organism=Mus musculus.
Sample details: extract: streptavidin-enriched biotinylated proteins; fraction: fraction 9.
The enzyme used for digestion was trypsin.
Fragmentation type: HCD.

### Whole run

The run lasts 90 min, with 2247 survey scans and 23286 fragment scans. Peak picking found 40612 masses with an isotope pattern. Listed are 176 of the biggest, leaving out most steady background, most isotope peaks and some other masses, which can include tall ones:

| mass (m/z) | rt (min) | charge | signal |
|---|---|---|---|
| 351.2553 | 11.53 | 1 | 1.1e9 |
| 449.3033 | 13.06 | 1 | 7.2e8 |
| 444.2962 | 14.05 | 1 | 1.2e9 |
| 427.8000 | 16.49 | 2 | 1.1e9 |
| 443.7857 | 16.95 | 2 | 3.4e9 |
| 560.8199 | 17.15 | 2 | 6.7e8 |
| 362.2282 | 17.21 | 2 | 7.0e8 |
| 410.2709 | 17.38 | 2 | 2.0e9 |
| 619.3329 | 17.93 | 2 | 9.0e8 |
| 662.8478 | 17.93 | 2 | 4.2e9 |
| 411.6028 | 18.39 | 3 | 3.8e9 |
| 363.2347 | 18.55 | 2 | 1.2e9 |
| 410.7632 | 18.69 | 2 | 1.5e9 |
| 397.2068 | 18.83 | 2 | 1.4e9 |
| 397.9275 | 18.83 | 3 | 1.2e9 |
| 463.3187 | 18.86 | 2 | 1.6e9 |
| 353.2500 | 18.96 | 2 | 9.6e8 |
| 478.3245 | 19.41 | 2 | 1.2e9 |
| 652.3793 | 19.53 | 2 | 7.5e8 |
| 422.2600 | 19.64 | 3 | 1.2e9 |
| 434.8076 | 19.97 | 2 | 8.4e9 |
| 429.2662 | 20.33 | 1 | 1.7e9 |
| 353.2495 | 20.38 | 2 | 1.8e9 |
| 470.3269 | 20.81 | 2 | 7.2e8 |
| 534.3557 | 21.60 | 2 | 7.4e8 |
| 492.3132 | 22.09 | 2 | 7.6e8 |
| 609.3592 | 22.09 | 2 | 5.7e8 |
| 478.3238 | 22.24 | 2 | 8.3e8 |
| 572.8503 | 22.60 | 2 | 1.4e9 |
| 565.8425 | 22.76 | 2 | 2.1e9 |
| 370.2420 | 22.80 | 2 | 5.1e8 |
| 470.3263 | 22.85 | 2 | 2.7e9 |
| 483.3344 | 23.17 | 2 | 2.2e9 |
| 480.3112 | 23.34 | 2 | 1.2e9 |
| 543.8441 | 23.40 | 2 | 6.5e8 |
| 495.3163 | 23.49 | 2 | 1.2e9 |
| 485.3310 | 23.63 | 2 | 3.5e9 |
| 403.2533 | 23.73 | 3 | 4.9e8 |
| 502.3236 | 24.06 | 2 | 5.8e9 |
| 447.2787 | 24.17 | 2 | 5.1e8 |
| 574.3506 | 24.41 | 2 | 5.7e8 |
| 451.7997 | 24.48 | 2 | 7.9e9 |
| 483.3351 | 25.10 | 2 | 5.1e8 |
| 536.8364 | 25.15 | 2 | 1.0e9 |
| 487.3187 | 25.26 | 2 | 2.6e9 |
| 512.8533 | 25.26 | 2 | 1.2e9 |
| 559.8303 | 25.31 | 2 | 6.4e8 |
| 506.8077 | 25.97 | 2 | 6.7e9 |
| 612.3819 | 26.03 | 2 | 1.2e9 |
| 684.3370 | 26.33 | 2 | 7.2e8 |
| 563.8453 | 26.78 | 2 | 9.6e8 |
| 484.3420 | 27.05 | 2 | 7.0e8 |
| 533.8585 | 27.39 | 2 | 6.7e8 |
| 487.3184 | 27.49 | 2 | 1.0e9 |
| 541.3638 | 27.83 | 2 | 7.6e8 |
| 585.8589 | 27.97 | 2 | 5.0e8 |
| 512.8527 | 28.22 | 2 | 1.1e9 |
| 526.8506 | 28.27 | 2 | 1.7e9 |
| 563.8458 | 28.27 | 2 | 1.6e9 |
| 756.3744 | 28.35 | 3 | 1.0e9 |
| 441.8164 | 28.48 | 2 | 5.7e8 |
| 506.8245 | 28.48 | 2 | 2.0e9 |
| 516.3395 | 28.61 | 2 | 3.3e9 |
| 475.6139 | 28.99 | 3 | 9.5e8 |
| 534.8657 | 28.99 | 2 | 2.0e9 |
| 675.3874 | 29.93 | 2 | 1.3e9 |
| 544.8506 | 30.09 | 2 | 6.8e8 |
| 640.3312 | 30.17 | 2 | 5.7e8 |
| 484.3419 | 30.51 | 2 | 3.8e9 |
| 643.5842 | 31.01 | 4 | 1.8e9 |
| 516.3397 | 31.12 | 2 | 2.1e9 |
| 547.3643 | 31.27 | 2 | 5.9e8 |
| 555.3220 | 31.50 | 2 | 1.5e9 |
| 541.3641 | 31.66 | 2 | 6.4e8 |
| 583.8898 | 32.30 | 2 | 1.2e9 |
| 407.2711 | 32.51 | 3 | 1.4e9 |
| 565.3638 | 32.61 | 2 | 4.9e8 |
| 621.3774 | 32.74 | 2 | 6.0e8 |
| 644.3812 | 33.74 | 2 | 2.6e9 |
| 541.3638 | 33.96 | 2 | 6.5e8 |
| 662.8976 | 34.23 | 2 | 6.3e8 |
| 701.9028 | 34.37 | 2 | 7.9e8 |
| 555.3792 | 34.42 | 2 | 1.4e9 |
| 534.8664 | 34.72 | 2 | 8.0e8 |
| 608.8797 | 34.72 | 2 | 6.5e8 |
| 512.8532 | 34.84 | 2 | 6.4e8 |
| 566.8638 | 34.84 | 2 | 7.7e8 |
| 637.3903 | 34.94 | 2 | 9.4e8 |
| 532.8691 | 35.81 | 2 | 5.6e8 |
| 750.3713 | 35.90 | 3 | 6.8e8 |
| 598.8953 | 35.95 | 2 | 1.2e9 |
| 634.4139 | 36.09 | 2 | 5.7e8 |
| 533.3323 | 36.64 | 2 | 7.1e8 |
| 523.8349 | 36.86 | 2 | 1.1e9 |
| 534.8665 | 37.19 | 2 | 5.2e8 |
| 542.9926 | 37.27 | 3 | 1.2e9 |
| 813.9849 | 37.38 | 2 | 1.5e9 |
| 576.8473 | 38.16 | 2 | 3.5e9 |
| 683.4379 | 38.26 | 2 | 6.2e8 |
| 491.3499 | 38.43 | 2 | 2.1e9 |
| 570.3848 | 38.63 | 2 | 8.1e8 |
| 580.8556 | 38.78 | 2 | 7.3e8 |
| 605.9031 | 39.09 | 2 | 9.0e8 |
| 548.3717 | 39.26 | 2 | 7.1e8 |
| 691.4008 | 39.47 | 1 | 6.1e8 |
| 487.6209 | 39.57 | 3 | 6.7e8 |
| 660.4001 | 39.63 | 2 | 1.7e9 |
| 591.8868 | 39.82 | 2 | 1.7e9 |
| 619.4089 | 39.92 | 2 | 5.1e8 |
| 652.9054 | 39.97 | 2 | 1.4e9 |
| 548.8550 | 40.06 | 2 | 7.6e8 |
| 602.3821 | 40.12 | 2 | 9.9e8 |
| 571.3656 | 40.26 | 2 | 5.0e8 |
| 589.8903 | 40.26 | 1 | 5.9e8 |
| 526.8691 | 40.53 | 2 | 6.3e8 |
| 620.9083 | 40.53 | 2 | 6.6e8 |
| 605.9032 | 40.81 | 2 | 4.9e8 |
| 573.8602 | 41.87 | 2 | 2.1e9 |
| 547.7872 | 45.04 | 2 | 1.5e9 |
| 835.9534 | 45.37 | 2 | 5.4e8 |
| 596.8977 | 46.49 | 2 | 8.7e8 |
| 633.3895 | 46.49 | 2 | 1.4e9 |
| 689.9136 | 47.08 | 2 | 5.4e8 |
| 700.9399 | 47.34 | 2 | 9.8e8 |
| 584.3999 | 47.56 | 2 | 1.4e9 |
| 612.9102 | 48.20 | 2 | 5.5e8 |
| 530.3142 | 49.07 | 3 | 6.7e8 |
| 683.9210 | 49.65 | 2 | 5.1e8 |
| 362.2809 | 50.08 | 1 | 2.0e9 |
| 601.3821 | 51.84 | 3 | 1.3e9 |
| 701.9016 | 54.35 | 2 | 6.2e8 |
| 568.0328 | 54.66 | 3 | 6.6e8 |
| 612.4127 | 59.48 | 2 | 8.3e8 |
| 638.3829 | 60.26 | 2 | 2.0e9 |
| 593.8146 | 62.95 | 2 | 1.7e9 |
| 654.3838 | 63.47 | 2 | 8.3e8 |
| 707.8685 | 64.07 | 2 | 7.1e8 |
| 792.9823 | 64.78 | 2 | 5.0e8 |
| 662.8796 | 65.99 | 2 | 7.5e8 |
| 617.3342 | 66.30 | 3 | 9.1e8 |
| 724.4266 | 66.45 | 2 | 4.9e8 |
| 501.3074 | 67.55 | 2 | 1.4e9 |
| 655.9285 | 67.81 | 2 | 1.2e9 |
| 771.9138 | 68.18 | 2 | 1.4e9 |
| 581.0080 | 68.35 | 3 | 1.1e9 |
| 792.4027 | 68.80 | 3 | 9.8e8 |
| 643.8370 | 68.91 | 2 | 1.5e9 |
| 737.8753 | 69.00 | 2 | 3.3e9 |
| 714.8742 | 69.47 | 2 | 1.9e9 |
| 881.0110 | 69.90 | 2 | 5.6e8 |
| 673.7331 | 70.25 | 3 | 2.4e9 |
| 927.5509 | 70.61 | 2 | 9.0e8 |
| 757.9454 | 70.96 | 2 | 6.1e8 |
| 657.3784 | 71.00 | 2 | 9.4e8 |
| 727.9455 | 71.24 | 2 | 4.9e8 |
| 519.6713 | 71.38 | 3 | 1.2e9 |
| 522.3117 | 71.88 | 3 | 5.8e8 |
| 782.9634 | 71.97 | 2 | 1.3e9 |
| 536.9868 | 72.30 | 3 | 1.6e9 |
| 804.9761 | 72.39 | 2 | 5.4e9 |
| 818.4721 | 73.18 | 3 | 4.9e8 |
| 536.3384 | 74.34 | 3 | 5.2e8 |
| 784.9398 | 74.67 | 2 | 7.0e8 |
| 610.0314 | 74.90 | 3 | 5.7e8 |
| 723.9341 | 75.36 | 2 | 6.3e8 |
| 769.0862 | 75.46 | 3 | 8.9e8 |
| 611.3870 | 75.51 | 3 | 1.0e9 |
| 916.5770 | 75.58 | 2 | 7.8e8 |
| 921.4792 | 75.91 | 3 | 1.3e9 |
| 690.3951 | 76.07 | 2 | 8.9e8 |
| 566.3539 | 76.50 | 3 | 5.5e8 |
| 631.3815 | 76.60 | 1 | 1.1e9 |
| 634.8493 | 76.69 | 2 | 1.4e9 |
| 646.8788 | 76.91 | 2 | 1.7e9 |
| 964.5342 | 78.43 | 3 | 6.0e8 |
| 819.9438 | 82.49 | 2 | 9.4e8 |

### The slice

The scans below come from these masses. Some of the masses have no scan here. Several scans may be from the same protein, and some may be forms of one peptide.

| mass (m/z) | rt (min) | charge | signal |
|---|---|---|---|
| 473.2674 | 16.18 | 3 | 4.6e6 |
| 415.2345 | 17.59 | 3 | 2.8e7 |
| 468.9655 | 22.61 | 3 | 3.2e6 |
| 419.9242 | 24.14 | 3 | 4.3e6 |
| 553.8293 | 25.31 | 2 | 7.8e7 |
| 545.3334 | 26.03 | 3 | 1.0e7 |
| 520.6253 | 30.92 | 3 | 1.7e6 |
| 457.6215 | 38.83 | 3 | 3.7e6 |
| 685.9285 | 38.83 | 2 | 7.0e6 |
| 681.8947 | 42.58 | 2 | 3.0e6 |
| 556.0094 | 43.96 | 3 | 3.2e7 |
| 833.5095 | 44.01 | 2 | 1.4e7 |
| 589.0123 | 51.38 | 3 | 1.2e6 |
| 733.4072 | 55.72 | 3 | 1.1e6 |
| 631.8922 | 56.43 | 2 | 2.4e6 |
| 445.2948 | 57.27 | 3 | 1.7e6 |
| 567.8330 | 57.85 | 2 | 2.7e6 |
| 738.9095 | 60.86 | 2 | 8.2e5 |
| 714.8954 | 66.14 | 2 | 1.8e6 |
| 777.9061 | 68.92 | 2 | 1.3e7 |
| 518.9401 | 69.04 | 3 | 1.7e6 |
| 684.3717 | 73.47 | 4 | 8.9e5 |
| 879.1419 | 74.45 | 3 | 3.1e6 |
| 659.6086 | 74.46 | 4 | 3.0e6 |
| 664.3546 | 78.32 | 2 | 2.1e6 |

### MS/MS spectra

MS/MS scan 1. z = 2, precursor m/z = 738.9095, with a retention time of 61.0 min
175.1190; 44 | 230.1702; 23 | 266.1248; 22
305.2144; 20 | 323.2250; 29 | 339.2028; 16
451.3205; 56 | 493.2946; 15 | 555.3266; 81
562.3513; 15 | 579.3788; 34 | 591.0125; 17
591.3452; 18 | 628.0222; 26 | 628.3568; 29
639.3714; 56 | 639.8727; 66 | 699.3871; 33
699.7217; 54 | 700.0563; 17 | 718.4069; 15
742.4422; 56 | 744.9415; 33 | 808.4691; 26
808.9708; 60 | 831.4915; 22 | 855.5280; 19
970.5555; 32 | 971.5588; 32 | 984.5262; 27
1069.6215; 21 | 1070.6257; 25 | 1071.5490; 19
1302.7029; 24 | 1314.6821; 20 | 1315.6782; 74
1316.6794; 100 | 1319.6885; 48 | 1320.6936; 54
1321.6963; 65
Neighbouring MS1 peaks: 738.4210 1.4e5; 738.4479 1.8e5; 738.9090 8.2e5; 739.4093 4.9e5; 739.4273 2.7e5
Candidates:
* (tmtpro)-TSPGALWGLDR (confidence 85%)
From: cAMP-dependent protein kinase type II-beta regulatory subunit (Prkar2b, P31324)
Annotation: 175.1190 = y1, 984.5262 = y9, 493.2946 = b2, 718.4069 = b5, 831.4915 = b6, 1302.7029 = b10, 562.3513 = a3, 305.2144 = intact tag

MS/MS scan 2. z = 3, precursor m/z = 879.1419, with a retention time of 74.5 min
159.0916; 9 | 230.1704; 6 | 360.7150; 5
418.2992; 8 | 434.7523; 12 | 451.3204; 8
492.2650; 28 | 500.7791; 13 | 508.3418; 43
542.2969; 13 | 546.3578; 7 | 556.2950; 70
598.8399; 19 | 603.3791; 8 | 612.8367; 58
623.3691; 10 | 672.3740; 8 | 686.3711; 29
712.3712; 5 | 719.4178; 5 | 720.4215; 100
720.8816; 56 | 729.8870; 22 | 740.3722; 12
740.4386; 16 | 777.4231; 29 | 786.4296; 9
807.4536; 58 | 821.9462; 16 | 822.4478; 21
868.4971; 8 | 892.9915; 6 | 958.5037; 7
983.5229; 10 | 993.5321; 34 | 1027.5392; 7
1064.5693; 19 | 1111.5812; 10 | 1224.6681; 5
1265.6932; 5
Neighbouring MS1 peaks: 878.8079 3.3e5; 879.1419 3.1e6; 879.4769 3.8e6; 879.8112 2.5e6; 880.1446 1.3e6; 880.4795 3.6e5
Candidates:
* (tmtpro)-LQGHQDQIFSLAWSPDGK(tmtpro) (confidence 99%)
From: Coronin-7 (Coro7, Q9D2V7)
Annotation: 451.3204 = y1, 508.3418 = y2, 623.3691 = y3, 720.4215 = y4, 360.7150 = y4(2+), 807.4536 = y5, 993.5321 = y6, 1064.5693 = y7, 418.2992 = b1, 546.3578 = b2, 603.3791 = b3, 740.4386 = b4, 868.4971 = b5, 434.7523 = b5(2+), 983.5229 = b6, 492.2650 = b6(2+), 1111.5812 = b7, 556.2950 = b7(2+), 1224.6681 = b8, 612.8367 = b8(2+), 686.3711 = b9(2+), 729.8870 = b10(2+), 786.4296 = b11(2+), 821.9462 = b12(2+), 958.5037 = b14(2+), 720.8816 = b10-18(2+), 777.4231 = b11-18(2+), 159.0916 = imm(W), 822.4478 = b12(2+)+i

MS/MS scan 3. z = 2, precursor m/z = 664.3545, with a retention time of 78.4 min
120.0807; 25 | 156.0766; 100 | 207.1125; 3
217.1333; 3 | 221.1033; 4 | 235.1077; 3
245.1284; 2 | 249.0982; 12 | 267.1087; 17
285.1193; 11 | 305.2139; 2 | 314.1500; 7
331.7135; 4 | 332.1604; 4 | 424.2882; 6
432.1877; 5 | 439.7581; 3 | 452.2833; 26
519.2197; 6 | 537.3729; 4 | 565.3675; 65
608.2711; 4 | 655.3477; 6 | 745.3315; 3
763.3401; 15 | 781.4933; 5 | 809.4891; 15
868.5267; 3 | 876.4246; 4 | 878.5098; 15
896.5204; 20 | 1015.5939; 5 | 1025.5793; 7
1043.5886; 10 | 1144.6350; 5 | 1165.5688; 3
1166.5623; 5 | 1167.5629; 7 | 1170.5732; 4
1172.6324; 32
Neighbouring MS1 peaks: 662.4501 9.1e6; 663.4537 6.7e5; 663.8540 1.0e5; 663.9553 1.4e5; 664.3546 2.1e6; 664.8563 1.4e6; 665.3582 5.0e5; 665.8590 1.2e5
Candidates:
* (tmtpro)-FLPFSFEH (confidence 99%)
From: V-type proton ATPase 116 kDa subunit a 1 (Atp6v0a1, Q9Z1G4)
Annotation: 156.0766 = y1, 285.1193 = y2, 432.1877 = y3, 519.2197 = y4, 763.3401 = y6, 876.4246 = y7, 452.2833 = b1, 565.3675 = b2, 809.4891 = b4, 896.5204 = b5, 1043.5886 = b6, 1172.6324 = b7, 267.1087 = y2-18, 745.3315 = y6-18, 878.5098 = b5-18, 1025.5793 = b6-18, 424.2882 = a1, 537.3729 = a2, 781.4933 = a4, 868.5267 = a5, 1015.5939 = a6, 1144.6350 = a7, 655.3477 = parent-18(2+), 207.1125 = internal FS-28, 217.1333 = internal PF-28, 235.1077 = internal FS, 245.1284 = internal PF, 314.1500 = internal PFS-18, 332.1604 = internal PFS, 608.2711 = internal PFSFE, 120.0807 = imm(F), 305.2139 = intact tag

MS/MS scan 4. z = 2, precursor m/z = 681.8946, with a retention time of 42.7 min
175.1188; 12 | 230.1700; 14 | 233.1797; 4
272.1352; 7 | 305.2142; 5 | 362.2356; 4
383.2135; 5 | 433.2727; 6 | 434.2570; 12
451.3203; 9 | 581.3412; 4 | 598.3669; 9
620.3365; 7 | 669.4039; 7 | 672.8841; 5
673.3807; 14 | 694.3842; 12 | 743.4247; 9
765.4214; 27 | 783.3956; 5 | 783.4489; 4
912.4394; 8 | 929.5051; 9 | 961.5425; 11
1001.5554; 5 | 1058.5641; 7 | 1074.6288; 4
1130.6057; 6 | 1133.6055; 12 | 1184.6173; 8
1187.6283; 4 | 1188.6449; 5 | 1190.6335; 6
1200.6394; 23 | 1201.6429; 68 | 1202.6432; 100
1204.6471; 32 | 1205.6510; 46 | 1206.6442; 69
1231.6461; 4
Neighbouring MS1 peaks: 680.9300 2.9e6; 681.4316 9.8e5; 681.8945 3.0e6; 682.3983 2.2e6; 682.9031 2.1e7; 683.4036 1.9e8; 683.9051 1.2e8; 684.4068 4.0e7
Candidates:
* (tmtpro)-GAFNAPVINR (confidence 99%)
From: cAMP-dependent protein kinase type II-beta regulatory subunit (Prkar2b, P31324)
Annotation: 175.1188 = y1, 598.3669 = y5, 669.4039 = y6, 783.4489 = y7, 1001.5554 = y9, 362.2356 = b1, 433.2727 = b2, 694.3842 = b4, 765.4214 = b5, 961.5425 = b7, 1074.6288 = b8, 272.1352 = y2-17, 581.3412 = y5-17, 672.8841 = parent-18(2+), 673.3807 = parent-17(2+), 305.2142 = intact tag

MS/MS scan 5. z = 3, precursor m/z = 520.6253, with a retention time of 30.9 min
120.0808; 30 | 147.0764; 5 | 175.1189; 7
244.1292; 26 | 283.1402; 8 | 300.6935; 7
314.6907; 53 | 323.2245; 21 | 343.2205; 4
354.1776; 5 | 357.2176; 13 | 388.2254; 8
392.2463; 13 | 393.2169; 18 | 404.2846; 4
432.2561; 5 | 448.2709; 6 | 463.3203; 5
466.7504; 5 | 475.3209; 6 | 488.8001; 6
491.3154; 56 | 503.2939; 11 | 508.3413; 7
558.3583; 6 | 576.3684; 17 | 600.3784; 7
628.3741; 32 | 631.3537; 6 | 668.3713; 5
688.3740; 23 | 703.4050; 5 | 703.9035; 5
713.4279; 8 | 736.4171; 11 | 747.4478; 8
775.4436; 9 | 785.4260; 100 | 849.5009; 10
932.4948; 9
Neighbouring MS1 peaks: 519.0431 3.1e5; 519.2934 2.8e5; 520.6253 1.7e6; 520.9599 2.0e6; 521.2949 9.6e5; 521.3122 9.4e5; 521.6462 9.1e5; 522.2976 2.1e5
Candidates:
* (tmtpro)-SVHFPGQAVGTR (confidence 99%)
From: Glutamine--fructose-6-phosphate aminotransferase [isomerizing] 1 (Gfpt1, P47856)
Annotation: 175.1189 = y1, 432.2561 = y4, 503.2939 = y5, 631.3537 = y6, 688.3740 = y7, 785.4260 = y8, 393.2169 = y8(2+), 932.4948 = y9, 466.7504 = y9(2+), 392.2463 = b1, 491.3154 = b2, 628.3741 = b3, 314.6907 = b3(2+), 775.4436 = b4, 388.2254 = b4(2+), 463.3203 = a2, 600.3784 = a3, 747.4478 = a4, 283.1402 = internal PGQ, 354.1776 = internal PGQA, 120.0808 = imm(F)

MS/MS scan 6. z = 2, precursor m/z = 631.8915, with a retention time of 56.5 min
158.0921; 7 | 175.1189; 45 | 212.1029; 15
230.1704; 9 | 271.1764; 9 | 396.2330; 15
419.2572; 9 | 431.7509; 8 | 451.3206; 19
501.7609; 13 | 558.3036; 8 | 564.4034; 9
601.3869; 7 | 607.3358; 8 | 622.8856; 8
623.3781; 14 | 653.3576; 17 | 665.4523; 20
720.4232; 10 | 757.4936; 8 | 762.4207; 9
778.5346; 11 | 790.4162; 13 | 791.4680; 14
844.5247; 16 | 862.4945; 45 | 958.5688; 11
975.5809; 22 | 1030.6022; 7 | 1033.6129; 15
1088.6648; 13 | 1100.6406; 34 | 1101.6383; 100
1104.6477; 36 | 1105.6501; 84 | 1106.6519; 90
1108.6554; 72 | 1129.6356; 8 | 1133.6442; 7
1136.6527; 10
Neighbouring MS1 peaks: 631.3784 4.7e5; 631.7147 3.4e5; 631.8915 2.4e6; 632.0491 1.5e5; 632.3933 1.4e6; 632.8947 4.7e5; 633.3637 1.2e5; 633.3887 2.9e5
Candidates:
* (tmtpro)-NSTLAAIIR (confidence 99%)
From: Actin-binding protein WASF3 (Wasf3, Q8VHI6)
Annotation: 175.1189 = y1, 757.4936 = y7, 844.5247 = y8, 419.2572 = b1, 607.3358 = b3, 720.4232 = b4, 862.4945 = b6, 975.5809 = b7, 1088.6648 = b8, 158.0921 = y1-17, 271.1764 = y2-17, 622.8856 = parent-18(2+), 623.3781 = parent-17(2+)

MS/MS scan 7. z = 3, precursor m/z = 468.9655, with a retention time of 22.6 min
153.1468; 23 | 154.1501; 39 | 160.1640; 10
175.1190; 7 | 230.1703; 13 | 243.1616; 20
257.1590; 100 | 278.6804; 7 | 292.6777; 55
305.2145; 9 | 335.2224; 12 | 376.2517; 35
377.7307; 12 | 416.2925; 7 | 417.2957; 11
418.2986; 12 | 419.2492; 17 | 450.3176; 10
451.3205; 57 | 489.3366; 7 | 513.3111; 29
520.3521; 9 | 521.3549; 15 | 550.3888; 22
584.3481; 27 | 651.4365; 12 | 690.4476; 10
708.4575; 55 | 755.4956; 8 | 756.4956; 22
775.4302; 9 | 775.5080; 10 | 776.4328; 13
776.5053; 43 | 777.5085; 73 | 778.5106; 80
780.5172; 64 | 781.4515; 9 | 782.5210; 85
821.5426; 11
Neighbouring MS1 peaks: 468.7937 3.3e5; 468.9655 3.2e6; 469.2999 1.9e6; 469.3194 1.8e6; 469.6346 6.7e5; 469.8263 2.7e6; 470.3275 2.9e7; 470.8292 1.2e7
Candidates:
* (tmtpro)-AHAIGTVK(tmtpro) (confidence 99%)
From: cAMP-dependent protein kinase type II-beta regulatory subunit (Prkar2b, P31324)
Annotation: 451.3205 = y1, 550.3888 = y2, 651.4365 = y3, 708.4575 = y4, 821.5426 = y5, 376.2517 = b1, 513.3111 = b2, 257.1590 = b2(2+), 584.3481 = b3, 292.6777 = b3(2+), 377.7307 = b5(2+), 690.4476 = y4-18, 419.2492 = b6-18(2+), 305.2145 = intact tag

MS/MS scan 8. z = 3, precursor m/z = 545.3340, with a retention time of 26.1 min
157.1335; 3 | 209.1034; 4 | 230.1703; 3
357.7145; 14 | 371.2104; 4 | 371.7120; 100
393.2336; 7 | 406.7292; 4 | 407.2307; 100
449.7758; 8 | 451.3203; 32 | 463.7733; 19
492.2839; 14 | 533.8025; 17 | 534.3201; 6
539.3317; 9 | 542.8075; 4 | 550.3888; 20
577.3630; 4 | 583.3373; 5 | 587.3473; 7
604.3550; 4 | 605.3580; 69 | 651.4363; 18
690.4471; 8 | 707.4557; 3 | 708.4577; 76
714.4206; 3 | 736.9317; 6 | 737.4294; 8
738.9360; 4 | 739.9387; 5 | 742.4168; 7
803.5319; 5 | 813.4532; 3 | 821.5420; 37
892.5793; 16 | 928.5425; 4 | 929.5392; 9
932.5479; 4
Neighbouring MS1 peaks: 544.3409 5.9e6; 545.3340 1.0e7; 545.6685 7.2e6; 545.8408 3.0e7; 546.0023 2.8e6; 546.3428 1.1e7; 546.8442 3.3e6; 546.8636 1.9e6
Relative to scan 7, this peptide measures about 229.11 Da heavier. Shared peaks include that scan's y1, y2, y3, y4 and y5. Shifted by that mass, divided by the ion's charge: that scan's b1 to 605.3580 (b4 here), b2 to 742.4168 (b5 here), b2(2+) to 371.7120 (b5(2+) here), b3 to 813.4532 (b6 here), b3(2+) to 407.2307 (b6(2+) here).
Candidates:
* (tmtpro)-AASAHAIGTVK(tmtpro) (confidence 99%)
From: cAMP-dependent protein kinase type II-beta regulatory subunit (Prkar2b, P31324)
Annotation: 451.3203 = y1, 550.3888 = y2, 651.4363 = y3, 708.4577 = y4, 821.5420 = y5, 892.5793 = y6, 534.3201 = b3, 605.3580 = b4, 742.4168 = b5, 371.7120 = b5(2+), 813.4532 = b6, 407.2307 = b6(2+), 463.7733 = b7(2+), 492.2839 = b8(2+), 542.8075 = b9(2+), 690.4471 = y4-18, 803.5319 = y5-18, 587.3473 = b4-18, 533.8025 = b9-18(2+), 583.3373 = b10-18(2+), 577.3630 = a4, 714.4206 = a5, 539.3317 = parent-18(3+), 209.1034 = internal AH

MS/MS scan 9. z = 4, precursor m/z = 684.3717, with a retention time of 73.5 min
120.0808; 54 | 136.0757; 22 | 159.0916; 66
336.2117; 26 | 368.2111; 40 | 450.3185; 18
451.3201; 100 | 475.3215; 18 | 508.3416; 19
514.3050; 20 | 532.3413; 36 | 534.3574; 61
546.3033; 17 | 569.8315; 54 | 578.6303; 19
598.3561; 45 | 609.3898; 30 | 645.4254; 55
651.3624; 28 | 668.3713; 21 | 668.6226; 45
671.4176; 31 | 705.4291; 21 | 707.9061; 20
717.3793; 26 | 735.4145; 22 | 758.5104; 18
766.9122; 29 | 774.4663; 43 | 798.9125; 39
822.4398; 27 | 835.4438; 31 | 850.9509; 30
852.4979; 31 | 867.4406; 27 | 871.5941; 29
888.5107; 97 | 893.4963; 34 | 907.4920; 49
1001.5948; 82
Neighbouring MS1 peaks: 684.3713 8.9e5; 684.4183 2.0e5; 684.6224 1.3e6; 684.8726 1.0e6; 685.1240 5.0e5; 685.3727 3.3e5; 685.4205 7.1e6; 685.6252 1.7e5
Candidates:
* (tmtpro)-GIGIENIHYLNDGLWHM(ox)K(tmtpro) (confidence 99%)
From: Malignant T-cell-amplified sequence 1 (Mcts1, Q9DB27) (or a close relative)
Annotation: 451.3201 = y1, 598.3561 = y2, 735.4145 = y3, 368.2111 = y3(2+), 546.3033 = y6(2+), 717.3793 = y9(2+), 798.9125 = y10(2+), 867.4406 = y11(2+), 578.6303 = y11(3+), 475.3215 = b2, 532.3413 = b3, 645.4254 = b4, 774.4663 = b5, 888.5107 = b6, 1001.5948 = b7, 569.8315 = b8(2+), 651.3624 = b9(2+), 707.9061 = b10(2+), 822.4398 = b12(2+), 850.9509 = b13(2+), 907.4920 = b14(2+), 534.3574 = y2-64, 671.4176 = y3-64, 336.2117 = y3-64(2+), 514.3050 = y6-64(2+), 766.9122 = y10-64(2+), 835.4438 = y11-64(2+), 668.3713 = parent-64(4+), 136.0757 = imm(Y), 159.0916 = imm(W), 668.6226 = parent-64(4+)+i

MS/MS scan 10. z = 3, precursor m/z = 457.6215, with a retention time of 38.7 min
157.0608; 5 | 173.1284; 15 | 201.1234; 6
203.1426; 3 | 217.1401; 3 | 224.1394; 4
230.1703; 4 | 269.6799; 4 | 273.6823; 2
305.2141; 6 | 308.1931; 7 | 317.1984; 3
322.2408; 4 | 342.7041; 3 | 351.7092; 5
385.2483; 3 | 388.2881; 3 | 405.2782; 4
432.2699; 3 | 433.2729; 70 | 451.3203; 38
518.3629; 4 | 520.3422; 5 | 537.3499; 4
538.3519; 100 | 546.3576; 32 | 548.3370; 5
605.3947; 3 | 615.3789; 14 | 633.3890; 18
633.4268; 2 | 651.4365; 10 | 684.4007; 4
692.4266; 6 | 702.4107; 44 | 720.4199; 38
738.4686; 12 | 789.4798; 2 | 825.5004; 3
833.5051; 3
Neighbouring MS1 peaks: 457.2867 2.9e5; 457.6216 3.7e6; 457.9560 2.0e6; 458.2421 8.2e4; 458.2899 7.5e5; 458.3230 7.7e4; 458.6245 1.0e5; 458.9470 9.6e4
Candidates:
* (tmtpro)-QLSSLSK(tmtpro) (confidence 99%)
From: Actin-binding protein WASF3 (Wasf3, Q8VHI6) (or a close relative)
Annotation: 451.3203 = y1, 538.3519 = y2, 269.6799 = y2(2+), 651.4365 = y3, 738.4686 = y4, 825.5004 = y5, 433.2729 = b1, 546.3576 = b2, 633.3890 = b3, 720.4199 = b4, 833.5051 = b5, 520.3422 = y2-18, 633.4268 = y3-18, 615.3789 = b3-18, 702.4107 = b4-18, 405.2782 = a1, 518.3629 = a2, 605.3947 = a3, 692.4266 = a4, 173.1284 = internal LS-28, 201.1234 = internal LS, 305.2141 = intact tag

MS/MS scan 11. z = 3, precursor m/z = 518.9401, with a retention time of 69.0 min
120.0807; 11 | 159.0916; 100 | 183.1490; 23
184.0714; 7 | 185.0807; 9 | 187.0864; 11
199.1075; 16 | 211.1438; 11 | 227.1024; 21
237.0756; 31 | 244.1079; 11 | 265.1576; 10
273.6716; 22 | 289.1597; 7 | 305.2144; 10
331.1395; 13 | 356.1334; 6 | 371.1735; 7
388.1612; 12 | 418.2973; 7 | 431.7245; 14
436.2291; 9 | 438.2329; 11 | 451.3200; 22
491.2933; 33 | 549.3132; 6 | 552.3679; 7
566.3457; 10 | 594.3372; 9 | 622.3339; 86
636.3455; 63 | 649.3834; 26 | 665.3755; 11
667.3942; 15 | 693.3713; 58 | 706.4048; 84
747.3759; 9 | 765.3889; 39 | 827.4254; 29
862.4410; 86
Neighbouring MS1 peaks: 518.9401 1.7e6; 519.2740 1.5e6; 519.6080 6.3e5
Candidates:
* (tmtpro)-WMAPESINFR (confidence 99%)
From: Focal adhesion kinase 1 (Ptk2, P34152)
Annotation: 436.2291 = y3, 549.3132 = y4, 636.3455 = y5, 765.3889 = y6, 862.4410 = y7, 431.7245 = y7(2+), 491.2933 = b1, 622.3339 = b2, 693.3713 = b3, 747.3759 = y6-18, 594.3372 = a2, 665.3755 = a3, 199.1075 = internal PE-28, 227.1024 = internal PE, 120.0807 = imm(F), 159.0916 = imm(W), 305.2144 = intact tag

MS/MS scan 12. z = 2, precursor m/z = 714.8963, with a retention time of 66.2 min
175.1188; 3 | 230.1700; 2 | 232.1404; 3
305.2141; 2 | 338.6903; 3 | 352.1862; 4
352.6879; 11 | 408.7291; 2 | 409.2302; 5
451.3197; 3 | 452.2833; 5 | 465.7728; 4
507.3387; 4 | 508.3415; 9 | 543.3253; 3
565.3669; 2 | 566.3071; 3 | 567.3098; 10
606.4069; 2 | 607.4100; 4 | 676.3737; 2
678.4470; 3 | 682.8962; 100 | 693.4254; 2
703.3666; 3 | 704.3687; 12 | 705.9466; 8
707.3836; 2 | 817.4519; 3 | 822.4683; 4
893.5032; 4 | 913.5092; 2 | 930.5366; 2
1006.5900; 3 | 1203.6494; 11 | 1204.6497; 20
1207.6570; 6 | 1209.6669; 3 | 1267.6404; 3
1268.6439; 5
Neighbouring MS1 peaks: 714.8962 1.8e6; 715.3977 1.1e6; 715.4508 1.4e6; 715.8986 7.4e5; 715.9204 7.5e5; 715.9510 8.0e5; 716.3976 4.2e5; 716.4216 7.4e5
Candidates:
* (tmtpro)-FLQEALTM(ox)R (confidence 90%)
From: Focal adhesion kinase 1 (Ptk2, P34152)
Annotation: 175.1188 = y1, 452.2833 = b1, 565.3669 = b2, 693.4254 = b3, 822.4683 = b4, 893.5032 = b5, 1006.5900 = b6, 543.3253 = y5-64, 913.5092 = y8-64, 682.8962 = parent-64(2+), 305.2141 = intact tag

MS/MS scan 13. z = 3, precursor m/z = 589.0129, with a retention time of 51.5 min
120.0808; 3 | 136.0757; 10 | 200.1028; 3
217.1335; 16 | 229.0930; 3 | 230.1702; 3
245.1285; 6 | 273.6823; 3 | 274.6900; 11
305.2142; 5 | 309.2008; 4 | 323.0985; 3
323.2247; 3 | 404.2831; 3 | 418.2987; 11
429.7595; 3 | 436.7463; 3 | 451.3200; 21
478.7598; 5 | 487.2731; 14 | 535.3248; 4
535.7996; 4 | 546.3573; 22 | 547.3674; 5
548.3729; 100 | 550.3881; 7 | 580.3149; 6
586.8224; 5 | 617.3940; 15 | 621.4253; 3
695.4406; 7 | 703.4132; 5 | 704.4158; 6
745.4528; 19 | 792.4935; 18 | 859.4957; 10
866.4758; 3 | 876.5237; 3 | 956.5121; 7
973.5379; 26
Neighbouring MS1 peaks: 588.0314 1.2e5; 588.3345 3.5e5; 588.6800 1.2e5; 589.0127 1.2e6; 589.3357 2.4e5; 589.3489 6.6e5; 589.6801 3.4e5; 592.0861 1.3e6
Candidates:
* (tmtpro)-LQAQNNPFPK(tmtpro) (confidence 99%)
From: Mitochondrial glutathione transporter SLC25A40 (Slc25a40, Q8BGP6)
Annotation: 451.3200 = y1, 548.3729 = y2, 274.6900 = y2(2+), 695.4406 = y3, 792.4935 = y4, 418.2987 = b1, 546.3573 = b2, 617.3940 = b3, 745.4528 = b4, 859.4957 = b5, 973.5379 = b6, 956.5121 = b6-17, 200.1028 = internal QA, 217.1335 = internal PF-28, 229.0930 = internal NN, 245.1285 = internal PF, 120.0808 = imm(F), 305.2142 = intact tag

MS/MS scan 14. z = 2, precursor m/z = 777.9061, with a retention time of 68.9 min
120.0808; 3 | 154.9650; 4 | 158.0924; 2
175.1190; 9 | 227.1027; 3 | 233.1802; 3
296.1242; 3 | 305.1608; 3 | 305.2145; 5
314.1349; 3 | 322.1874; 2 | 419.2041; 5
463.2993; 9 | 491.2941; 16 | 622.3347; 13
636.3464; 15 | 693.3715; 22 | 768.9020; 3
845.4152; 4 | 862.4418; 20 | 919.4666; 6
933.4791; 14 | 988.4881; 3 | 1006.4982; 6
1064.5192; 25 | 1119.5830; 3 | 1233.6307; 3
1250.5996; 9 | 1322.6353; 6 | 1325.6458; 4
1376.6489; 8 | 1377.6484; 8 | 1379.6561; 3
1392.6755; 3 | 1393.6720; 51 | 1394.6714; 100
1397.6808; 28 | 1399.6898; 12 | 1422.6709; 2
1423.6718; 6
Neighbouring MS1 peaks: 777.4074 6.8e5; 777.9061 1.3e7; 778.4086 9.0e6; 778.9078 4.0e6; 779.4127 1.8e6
Same neutral mass as scan 11, at another charge and at about the same time. The peaks in common include scan 11's b1, b2, b3, y5 and y7.
Candidates:
* (tmtpro)-WMAPESINFR (confidence 99%)
From: Focal adhesion kinase 1 (Ptk2, P34152)
Annotation: 175.1190 = y1, 322.1874 = y2, 636.3464 = y5, 862.4418 = y7, 933.4791 = y8, 1064.5192 = y9, 491.2941 = b1, 622.3347 = b2, 693.3715 = b3, 919.4666 = b5, 1006.4982 = b6, 1119.5830 = b7, 1233.6307 = b8, 158.0924 = y1-17, 305.1608 = y2-17, 419.2041 = y3-17, 845.4152 = y7-17, 988.4881 = b6-18, 463.2993 = a1, 768.9020 = parent-18(2+), 227.1027 = internal PE, 296.1242 = internal PES-18, 314.1349 = internal PES, 120.0808 = imm(F), 305.2145 = intact tag

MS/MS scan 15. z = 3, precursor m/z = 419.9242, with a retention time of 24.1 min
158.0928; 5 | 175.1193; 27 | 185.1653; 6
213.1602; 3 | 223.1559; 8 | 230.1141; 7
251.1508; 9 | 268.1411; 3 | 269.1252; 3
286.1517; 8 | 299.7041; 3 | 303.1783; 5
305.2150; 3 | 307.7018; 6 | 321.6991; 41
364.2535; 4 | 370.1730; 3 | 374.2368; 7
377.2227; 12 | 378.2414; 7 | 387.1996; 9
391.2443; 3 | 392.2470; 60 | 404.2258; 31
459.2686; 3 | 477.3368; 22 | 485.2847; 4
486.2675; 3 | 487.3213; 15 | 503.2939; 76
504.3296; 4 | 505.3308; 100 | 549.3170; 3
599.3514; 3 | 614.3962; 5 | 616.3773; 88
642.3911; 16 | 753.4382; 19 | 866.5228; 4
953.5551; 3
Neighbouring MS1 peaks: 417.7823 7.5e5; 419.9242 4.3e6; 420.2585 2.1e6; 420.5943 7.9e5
Candidates:
* (tmtpro)-SIHLVTQR (confidence 99%)
From: Ral GTPase-activating protein subunit beta (Ralgapb, Q8BQZ4)
Annotation: 175.1193 = y1, 303.1783 = y2, 404.2258 = y3, 503.2939 = y4, 616.3773 = y5, 753.4382 = y6, 377.2227 = y6(2+), 866.5228 = y7, 392.2470 = b1, 505.3308 = b2, 642.3911 = b3, 321.6991 = b3(2+), 378.2414 = b4(2+), 158.0928 = y1-17, 286.1517 = y2-17, 387.1996 = y3-17, 485.2847 = y4-18, 486.2675 = y4-17, 599.3514 = y5-17, 487.3213 = b2-18, 364.2535 = a1, 477.3368 = a2, 614.3962 = a3, 185.1653 = internal LV-28, 213.1602 = internal LV, 223.1559 = internal IH-28, 230.1141 = internal TQ, 251.1508 = internal IH, 305.2150 = intact tag

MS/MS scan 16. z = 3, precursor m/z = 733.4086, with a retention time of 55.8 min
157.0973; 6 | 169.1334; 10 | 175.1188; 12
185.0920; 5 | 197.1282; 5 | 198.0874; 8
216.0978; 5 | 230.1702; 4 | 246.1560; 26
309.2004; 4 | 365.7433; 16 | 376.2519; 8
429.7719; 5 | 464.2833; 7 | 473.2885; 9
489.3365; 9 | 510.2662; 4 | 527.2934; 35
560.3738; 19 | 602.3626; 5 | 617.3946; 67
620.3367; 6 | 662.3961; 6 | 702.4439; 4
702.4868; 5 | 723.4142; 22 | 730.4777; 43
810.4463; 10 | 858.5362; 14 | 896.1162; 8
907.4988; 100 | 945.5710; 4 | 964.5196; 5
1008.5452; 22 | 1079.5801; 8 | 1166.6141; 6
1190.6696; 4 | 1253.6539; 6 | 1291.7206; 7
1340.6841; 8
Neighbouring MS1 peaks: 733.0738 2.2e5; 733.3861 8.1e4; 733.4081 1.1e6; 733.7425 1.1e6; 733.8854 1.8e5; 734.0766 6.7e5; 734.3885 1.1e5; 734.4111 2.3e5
Candidates:
* (tmtpro)-ALAGLQSSSATPSPVPSPAR (confidence 99%)
From: Caskin-1 (Caskin1, Q6P9K8)
Annotation: 175.1188 = y1, 246.1560 = y2, 527.2934 = y5, 723.4142 = y7, 810.4463 = y8, 907.4988 = y9, 1008.5452 = y10, 1079.5801 = y11, 1166.6141 = y12, 1253.6539 = y13, 1340.6841 = y14, 376.2519 = b1, 489.3365 = b2, 560.3738 = b3, 617.3946 = b4, 730.4777 = b5, 858.5362 = b6, 945.5710 = b7, 1190.6696 = b10, 1291.7206 = b11, 510.2662 = y5-17, 702.4868 = a5, 157.0973 = internal PS-28, 169.1334 = internal PV-28, 185.0920 = internal PS, 197.1282 = internal PV, 198.0874 = internal QS-18, 216.0978 = internal QS

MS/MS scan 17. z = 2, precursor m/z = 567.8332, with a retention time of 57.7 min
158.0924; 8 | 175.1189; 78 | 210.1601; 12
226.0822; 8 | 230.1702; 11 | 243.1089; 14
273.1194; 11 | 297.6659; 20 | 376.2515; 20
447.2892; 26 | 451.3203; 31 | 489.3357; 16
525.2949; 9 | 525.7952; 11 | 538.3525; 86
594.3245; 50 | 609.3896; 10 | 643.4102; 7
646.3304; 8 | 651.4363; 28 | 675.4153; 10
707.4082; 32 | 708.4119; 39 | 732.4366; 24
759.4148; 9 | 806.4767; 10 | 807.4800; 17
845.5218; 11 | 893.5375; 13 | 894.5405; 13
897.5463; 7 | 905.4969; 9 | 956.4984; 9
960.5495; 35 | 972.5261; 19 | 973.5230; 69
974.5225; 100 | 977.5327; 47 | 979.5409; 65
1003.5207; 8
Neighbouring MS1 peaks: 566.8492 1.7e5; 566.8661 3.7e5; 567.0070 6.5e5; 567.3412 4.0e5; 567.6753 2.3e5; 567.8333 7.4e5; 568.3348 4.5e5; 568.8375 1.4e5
Against scan 1, the neutral mass is about 342.15 Da lighter. The peaks in common include that scan's y1. Moved by the same mass: scan 1's b5 to 376.2515 (b1 here), b6 to 489.3357 (b2 here), b10 to 960.5495 (b6 here).
Candidates:
* (tmtpro)-ALWGLDR (confidence 99%)
From: cAMP-dependent protein kinase type II-beta regulatory subunit (Prkar2b, P31324)
Annotation: 175.1189 = y1, 646.3304 = y5, 759.4148 = y6, 376.2515 = b1, 489.3357 = b2, 675.4153 = b3, 732.4366 = b4, 845.5218 = b5, 960.5495 = b6, 158.0924 = y1-17, 273.1194 = y2-17

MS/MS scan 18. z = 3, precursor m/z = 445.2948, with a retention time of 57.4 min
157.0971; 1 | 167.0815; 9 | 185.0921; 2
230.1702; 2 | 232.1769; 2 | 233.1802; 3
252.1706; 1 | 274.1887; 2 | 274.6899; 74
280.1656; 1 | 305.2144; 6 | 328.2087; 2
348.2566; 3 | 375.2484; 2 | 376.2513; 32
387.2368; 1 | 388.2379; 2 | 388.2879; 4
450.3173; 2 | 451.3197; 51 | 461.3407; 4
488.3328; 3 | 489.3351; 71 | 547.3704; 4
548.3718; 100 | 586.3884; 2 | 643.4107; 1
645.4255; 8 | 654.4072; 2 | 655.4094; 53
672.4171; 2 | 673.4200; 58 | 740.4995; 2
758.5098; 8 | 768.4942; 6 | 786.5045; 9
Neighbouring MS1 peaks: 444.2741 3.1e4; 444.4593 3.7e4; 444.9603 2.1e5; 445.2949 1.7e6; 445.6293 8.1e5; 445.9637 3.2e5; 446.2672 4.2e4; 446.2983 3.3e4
Candidates:
* (tmtpro)-ALPSIPK(tmtpro) (confidence 98%)
From: Focal adhesion kinase 1 (Ptk2, P34152)
Annotation: 451.3197 = y1, 548.3718 = y2, 274.6899 = y2(2+), 376.2513 = b1, 489.3351 = b2, 586.3884 = b3, 673.4200 = b4, 786.5045 = b5, 655.4094 = b4-18, 768.4942 = b5-18, 348.2566 = a1, 461.3407 = a2, 645.4255 = a4, 758.5098 = a5, 157.0971 = internal PS-28, 167.0815 = internal PS-18, 185.0921 = internal PS, 305.2144 = intact tag

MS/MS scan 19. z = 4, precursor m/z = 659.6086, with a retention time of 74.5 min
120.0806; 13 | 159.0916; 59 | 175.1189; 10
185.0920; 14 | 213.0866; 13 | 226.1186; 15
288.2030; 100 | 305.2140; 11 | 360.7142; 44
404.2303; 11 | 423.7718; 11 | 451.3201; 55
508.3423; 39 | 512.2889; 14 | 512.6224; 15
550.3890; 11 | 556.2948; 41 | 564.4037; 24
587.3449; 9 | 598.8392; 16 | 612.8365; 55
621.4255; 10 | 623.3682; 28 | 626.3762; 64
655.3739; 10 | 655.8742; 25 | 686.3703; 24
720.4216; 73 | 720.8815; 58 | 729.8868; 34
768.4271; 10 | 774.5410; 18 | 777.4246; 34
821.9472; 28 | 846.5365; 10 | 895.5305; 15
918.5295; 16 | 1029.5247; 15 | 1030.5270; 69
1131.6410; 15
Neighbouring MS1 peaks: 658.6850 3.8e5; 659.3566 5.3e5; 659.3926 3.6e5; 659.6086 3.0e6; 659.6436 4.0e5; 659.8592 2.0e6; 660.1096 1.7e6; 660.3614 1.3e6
Same neutral mass as scan 2, in a different charge state and at about the same time. Shared peaks include that scan's b9(2+), b10(2+), b12(2+), y1, y2, y3, y4 and y4(2+).
Candidates:
* (tmtpro)-LQGHQDQIFSLAWSPDGK(tmtpro) (confidence 99%)
From: Coronin-7 (Coro7, Q9D2V7)
Annotation: 451.3201 = y1, 508.3423 = y2, 623.3682 = y3, 720.4216 = y4, 360.7142 = y4(2+), 404.2303 = y5(2+), 556.2948 = b7(2+), 612.8365 = b8(2+), 686.3703 = b9(2+), 729.8868 = b10(2+), 821.9472 = b12(2+), 720.8815 = b10-18(2+), 777.4246 = b11-18(2+), 185.0920 = internal SP, 213.0866 = internal PD, 120.0806 = imm(F), 159.0916 = imm(W), 305.2140 = intact tag

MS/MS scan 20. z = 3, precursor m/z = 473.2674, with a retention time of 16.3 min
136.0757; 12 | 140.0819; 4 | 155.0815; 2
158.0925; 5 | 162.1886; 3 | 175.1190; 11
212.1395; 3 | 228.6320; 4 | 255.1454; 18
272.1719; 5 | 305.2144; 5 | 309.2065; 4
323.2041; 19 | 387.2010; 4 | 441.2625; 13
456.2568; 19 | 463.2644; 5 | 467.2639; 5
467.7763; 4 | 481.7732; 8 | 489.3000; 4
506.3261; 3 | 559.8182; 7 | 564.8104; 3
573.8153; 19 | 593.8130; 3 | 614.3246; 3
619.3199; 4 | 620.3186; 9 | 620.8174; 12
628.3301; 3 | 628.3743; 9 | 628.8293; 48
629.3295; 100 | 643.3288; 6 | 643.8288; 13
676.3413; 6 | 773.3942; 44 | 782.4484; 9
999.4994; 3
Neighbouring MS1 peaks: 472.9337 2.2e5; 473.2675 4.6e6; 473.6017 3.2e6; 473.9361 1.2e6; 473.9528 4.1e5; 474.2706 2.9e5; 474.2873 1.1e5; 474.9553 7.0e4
Candidates:
* (tmtpro)-PSRPGYPSPR (confidence 99%)
From: Focal adhesion kinase 1 (Ptk2, P34152)
Annotation: 175.1190 = y1, 272.1719 = y2, 456.2568 = y4, 228.6320 = y4(2+), 619.3199 = y5, 676.3413 = y6, 773.3942 = y7, 387.2010 = y7(2+), 489.3000 = b2, 323.2041 = b3(2+), 481.7732 = b6(2+), 573.8153 = b8(2+), 158.0925 = y1-17, 255.1454 = y2-17, 999.4994 = y9-17, 628.3743 = b3-17, 782.4484 = b5-17, 564.8104 = b8-18(2+), 467.2639 = parent-18(3+), 155.0815 = internal PG, 136.0757 = imm(Y), 305.2144 = intact tag

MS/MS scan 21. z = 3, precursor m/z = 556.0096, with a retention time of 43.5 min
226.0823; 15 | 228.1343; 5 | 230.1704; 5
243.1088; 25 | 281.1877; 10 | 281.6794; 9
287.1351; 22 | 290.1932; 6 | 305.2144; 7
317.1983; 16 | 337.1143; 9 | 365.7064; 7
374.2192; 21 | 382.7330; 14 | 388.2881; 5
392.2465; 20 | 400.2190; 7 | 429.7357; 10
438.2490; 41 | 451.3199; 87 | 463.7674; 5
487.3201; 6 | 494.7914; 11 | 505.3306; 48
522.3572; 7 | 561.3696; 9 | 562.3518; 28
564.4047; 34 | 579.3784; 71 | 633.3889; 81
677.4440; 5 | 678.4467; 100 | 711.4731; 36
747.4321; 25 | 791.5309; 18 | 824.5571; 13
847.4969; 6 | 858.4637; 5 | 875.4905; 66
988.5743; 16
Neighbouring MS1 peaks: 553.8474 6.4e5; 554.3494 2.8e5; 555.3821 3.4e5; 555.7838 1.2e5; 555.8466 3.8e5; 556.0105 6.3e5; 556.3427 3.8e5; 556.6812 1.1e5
Candidates:
* (tmtpro)-SLQNQIVQK(tmtpro) (confidence 99%)
From: Aldehyde dehydrogenase family 3 member A2 (Aldh3a2, P47740)
Annotation: 451.3199 = y1, 579.3784 = y2, 290.1932 = y2(2+), 678.4467 = y3, 791.5309 = y4, 392.2465 = b1, 505.3306 = b2, 633.3889 = b3, 747.4321 = b4, 875.4905 = b5, 988.5743 = b6, 561.3696 = y2-18, 562.3518 = y2-17, 281.6794 = y2-17(2+), 487.3201 = b2-18, 858.4637 = b5-17, 847.4969 = a5, 228.1343 = internal VQ, 243.1088 = internal QN, 305.2144 = intact tag

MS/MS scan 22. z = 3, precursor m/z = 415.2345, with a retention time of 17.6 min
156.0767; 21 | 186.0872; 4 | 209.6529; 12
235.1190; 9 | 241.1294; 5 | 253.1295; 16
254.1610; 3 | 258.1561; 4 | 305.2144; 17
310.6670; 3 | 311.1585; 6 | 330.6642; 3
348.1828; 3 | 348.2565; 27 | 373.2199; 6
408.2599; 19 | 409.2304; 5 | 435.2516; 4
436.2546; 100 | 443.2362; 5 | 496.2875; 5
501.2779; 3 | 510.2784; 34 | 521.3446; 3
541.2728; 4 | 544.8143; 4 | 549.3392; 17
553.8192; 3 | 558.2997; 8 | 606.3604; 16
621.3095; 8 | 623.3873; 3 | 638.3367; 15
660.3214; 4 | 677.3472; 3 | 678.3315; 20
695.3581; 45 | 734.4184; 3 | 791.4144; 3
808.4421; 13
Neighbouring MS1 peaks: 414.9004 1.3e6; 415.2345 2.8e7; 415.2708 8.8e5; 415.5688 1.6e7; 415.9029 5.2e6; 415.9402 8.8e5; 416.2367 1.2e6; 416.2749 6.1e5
Candidates:
* (tmtpro)-MLGQTRPH (confidence 99%)
From: Focal adhesion kinase 1 (Ptk2, P34152)
Annotation: 156.0767 = y1, 253.1295 = y2, 409.2304 = y3, 510.2784 = y4, 638.3367 = y5, 695.3581 = y6, 348.1828 = y6(2+), 808.4421 = y7, 436.2546 = b1, 549.3392 = b2, 606.3604 = b3, 734.4184 = b4, 496.2875 = b6(2+), 544.8143 = b7(2+), 235.1190 = y2-18, 621.3095 = y5-17, 310.6670 = y5-18(2+), 311.1585 = y5-17(2+), 677.3472 = y6-18, 678.3315 = y6-17, 791.4144 = y7-17, 408.2599 = a1, 521.3446 = a2, 186.0872 = internal GQ, 254.1610 = internal RP, 258.1561 = internal TR, 443.2362 = internal GQTR, 305.2144 = intact tag

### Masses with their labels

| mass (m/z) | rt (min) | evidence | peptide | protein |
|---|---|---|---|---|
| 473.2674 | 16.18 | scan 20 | (tmtpro)-PSRPGYPSPR | Ptk2 |
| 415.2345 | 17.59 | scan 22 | (tmtpro)-MLGQTRPH | Ptk2 |
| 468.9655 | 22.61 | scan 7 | (tmtpro)-AHAIGTVK(tmtpro) | Prkar2b |
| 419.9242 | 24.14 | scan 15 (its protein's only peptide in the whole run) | (tmtpro)-SIHLVTQR | Ralgapb (rests on one peptide) |
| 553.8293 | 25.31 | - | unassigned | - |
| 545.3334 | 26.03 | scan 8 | (tmtpro)-AASAHAIGTVK(tmtpro) | Prkar2b |
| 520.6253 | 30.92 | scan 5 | (tmtpro)-SVHFPGQAVGTR | Gfpt1 |
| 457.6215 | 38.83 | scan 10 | (tmtpro)-QLSSLSK(tmtpro) | Wasf3 (or a close relative) |
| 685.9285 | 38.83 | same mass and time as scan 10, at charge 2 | (tmtpro)-QLSSLSK(tmtpro) | Wasf3 (or a close relative) |
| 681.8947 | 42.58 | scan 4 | (tmtpro)-GAFNAPVINR | Prkar2b |
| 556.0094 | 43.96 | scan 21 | (tmtpro)-SLQNQIVQK(tmtpro) | Aldh3a2 |
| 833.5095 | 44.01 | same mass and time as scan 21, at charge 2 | (tmtpro)-SLQNQIVQK(tmtpro) | Aldh3a2 |
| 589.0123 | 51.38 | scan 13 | (tmtpro)-LQAQNNPFPK(tmtpro) | Slc25a40 |
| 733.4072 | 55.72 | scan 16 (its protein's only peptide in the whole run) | (tmtpro)-ALAGLQSSSATPSPVPSPAR | Caskin1 (rests on one peptide) |
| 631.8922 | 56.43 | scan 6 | (tmtpro)-NSTLAAIIR | Wasf3 |
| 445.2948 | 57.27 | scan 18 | (tmtpro)-ALPSIPK(tmtpro) | Ptk2 |
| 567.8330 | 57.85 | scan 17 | (tmtpro)-ALWGLDR | Prkar2b |
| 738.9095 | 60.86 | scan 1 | (tmtpro)-TSPGALWGLDR | Prkar2b |
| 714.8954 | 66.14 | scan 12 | (tmtpro)-FLQEALTM(ox)R | Ptk2 |
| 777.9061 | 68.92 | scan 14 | (tmtpro)-WMAPESINFR | Ptk2 |
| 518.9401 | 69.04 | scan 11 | (tmtpro)-WMAPESINFR | Ptk2 |
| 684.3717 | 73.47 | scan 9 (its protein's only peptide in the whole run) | (tmtpro)-GIGIENIHYLNDGLWHM(ox)K(tmtpro) | Mcts1 (or a close relative) (rests on one peptide) |
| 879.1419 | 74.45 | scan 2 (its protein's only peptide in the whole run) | (tmtpro)-LQGHQDQIFSLAWSPDGK(tmtpro) | Coro7 (rests on one peptide) |
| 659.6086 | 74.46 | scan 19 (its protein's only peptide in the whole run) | (tmtpro)-LQGHQDQIFSLAWSPDGK(tmtpro) | Coro7 (rests on one peptide) |
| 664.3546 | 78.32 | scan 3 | (tmtpro)-FLPFSFEH | Atp6v0a1 |

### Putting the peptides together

- Scans 1, 4, 7, 8 and 17: 5 peptides of cAMP-dependent protein kinase type II-beta regulatory subunit (Prkar2b, P31324). These scans cover residues 97-106, 237-247 and 360-370 of its 416 residues.
- Scans 6 and 10: 2 peptides of Actin-binding protein WASF3 (Wasf3, Q8VHI6). These scans cover residues 31-46 of its 501 residues. 1 of the peptides could also come from a close relative.
- Scans 11, 12, 14, 18, 20 and 22: 5 peptides of Focal adhesion kinase 1 (Ptk2, P34152). These scans cover residues 369-375, 468-476, 588-597, 715-724 and 1045-1052 of its 1052 residues.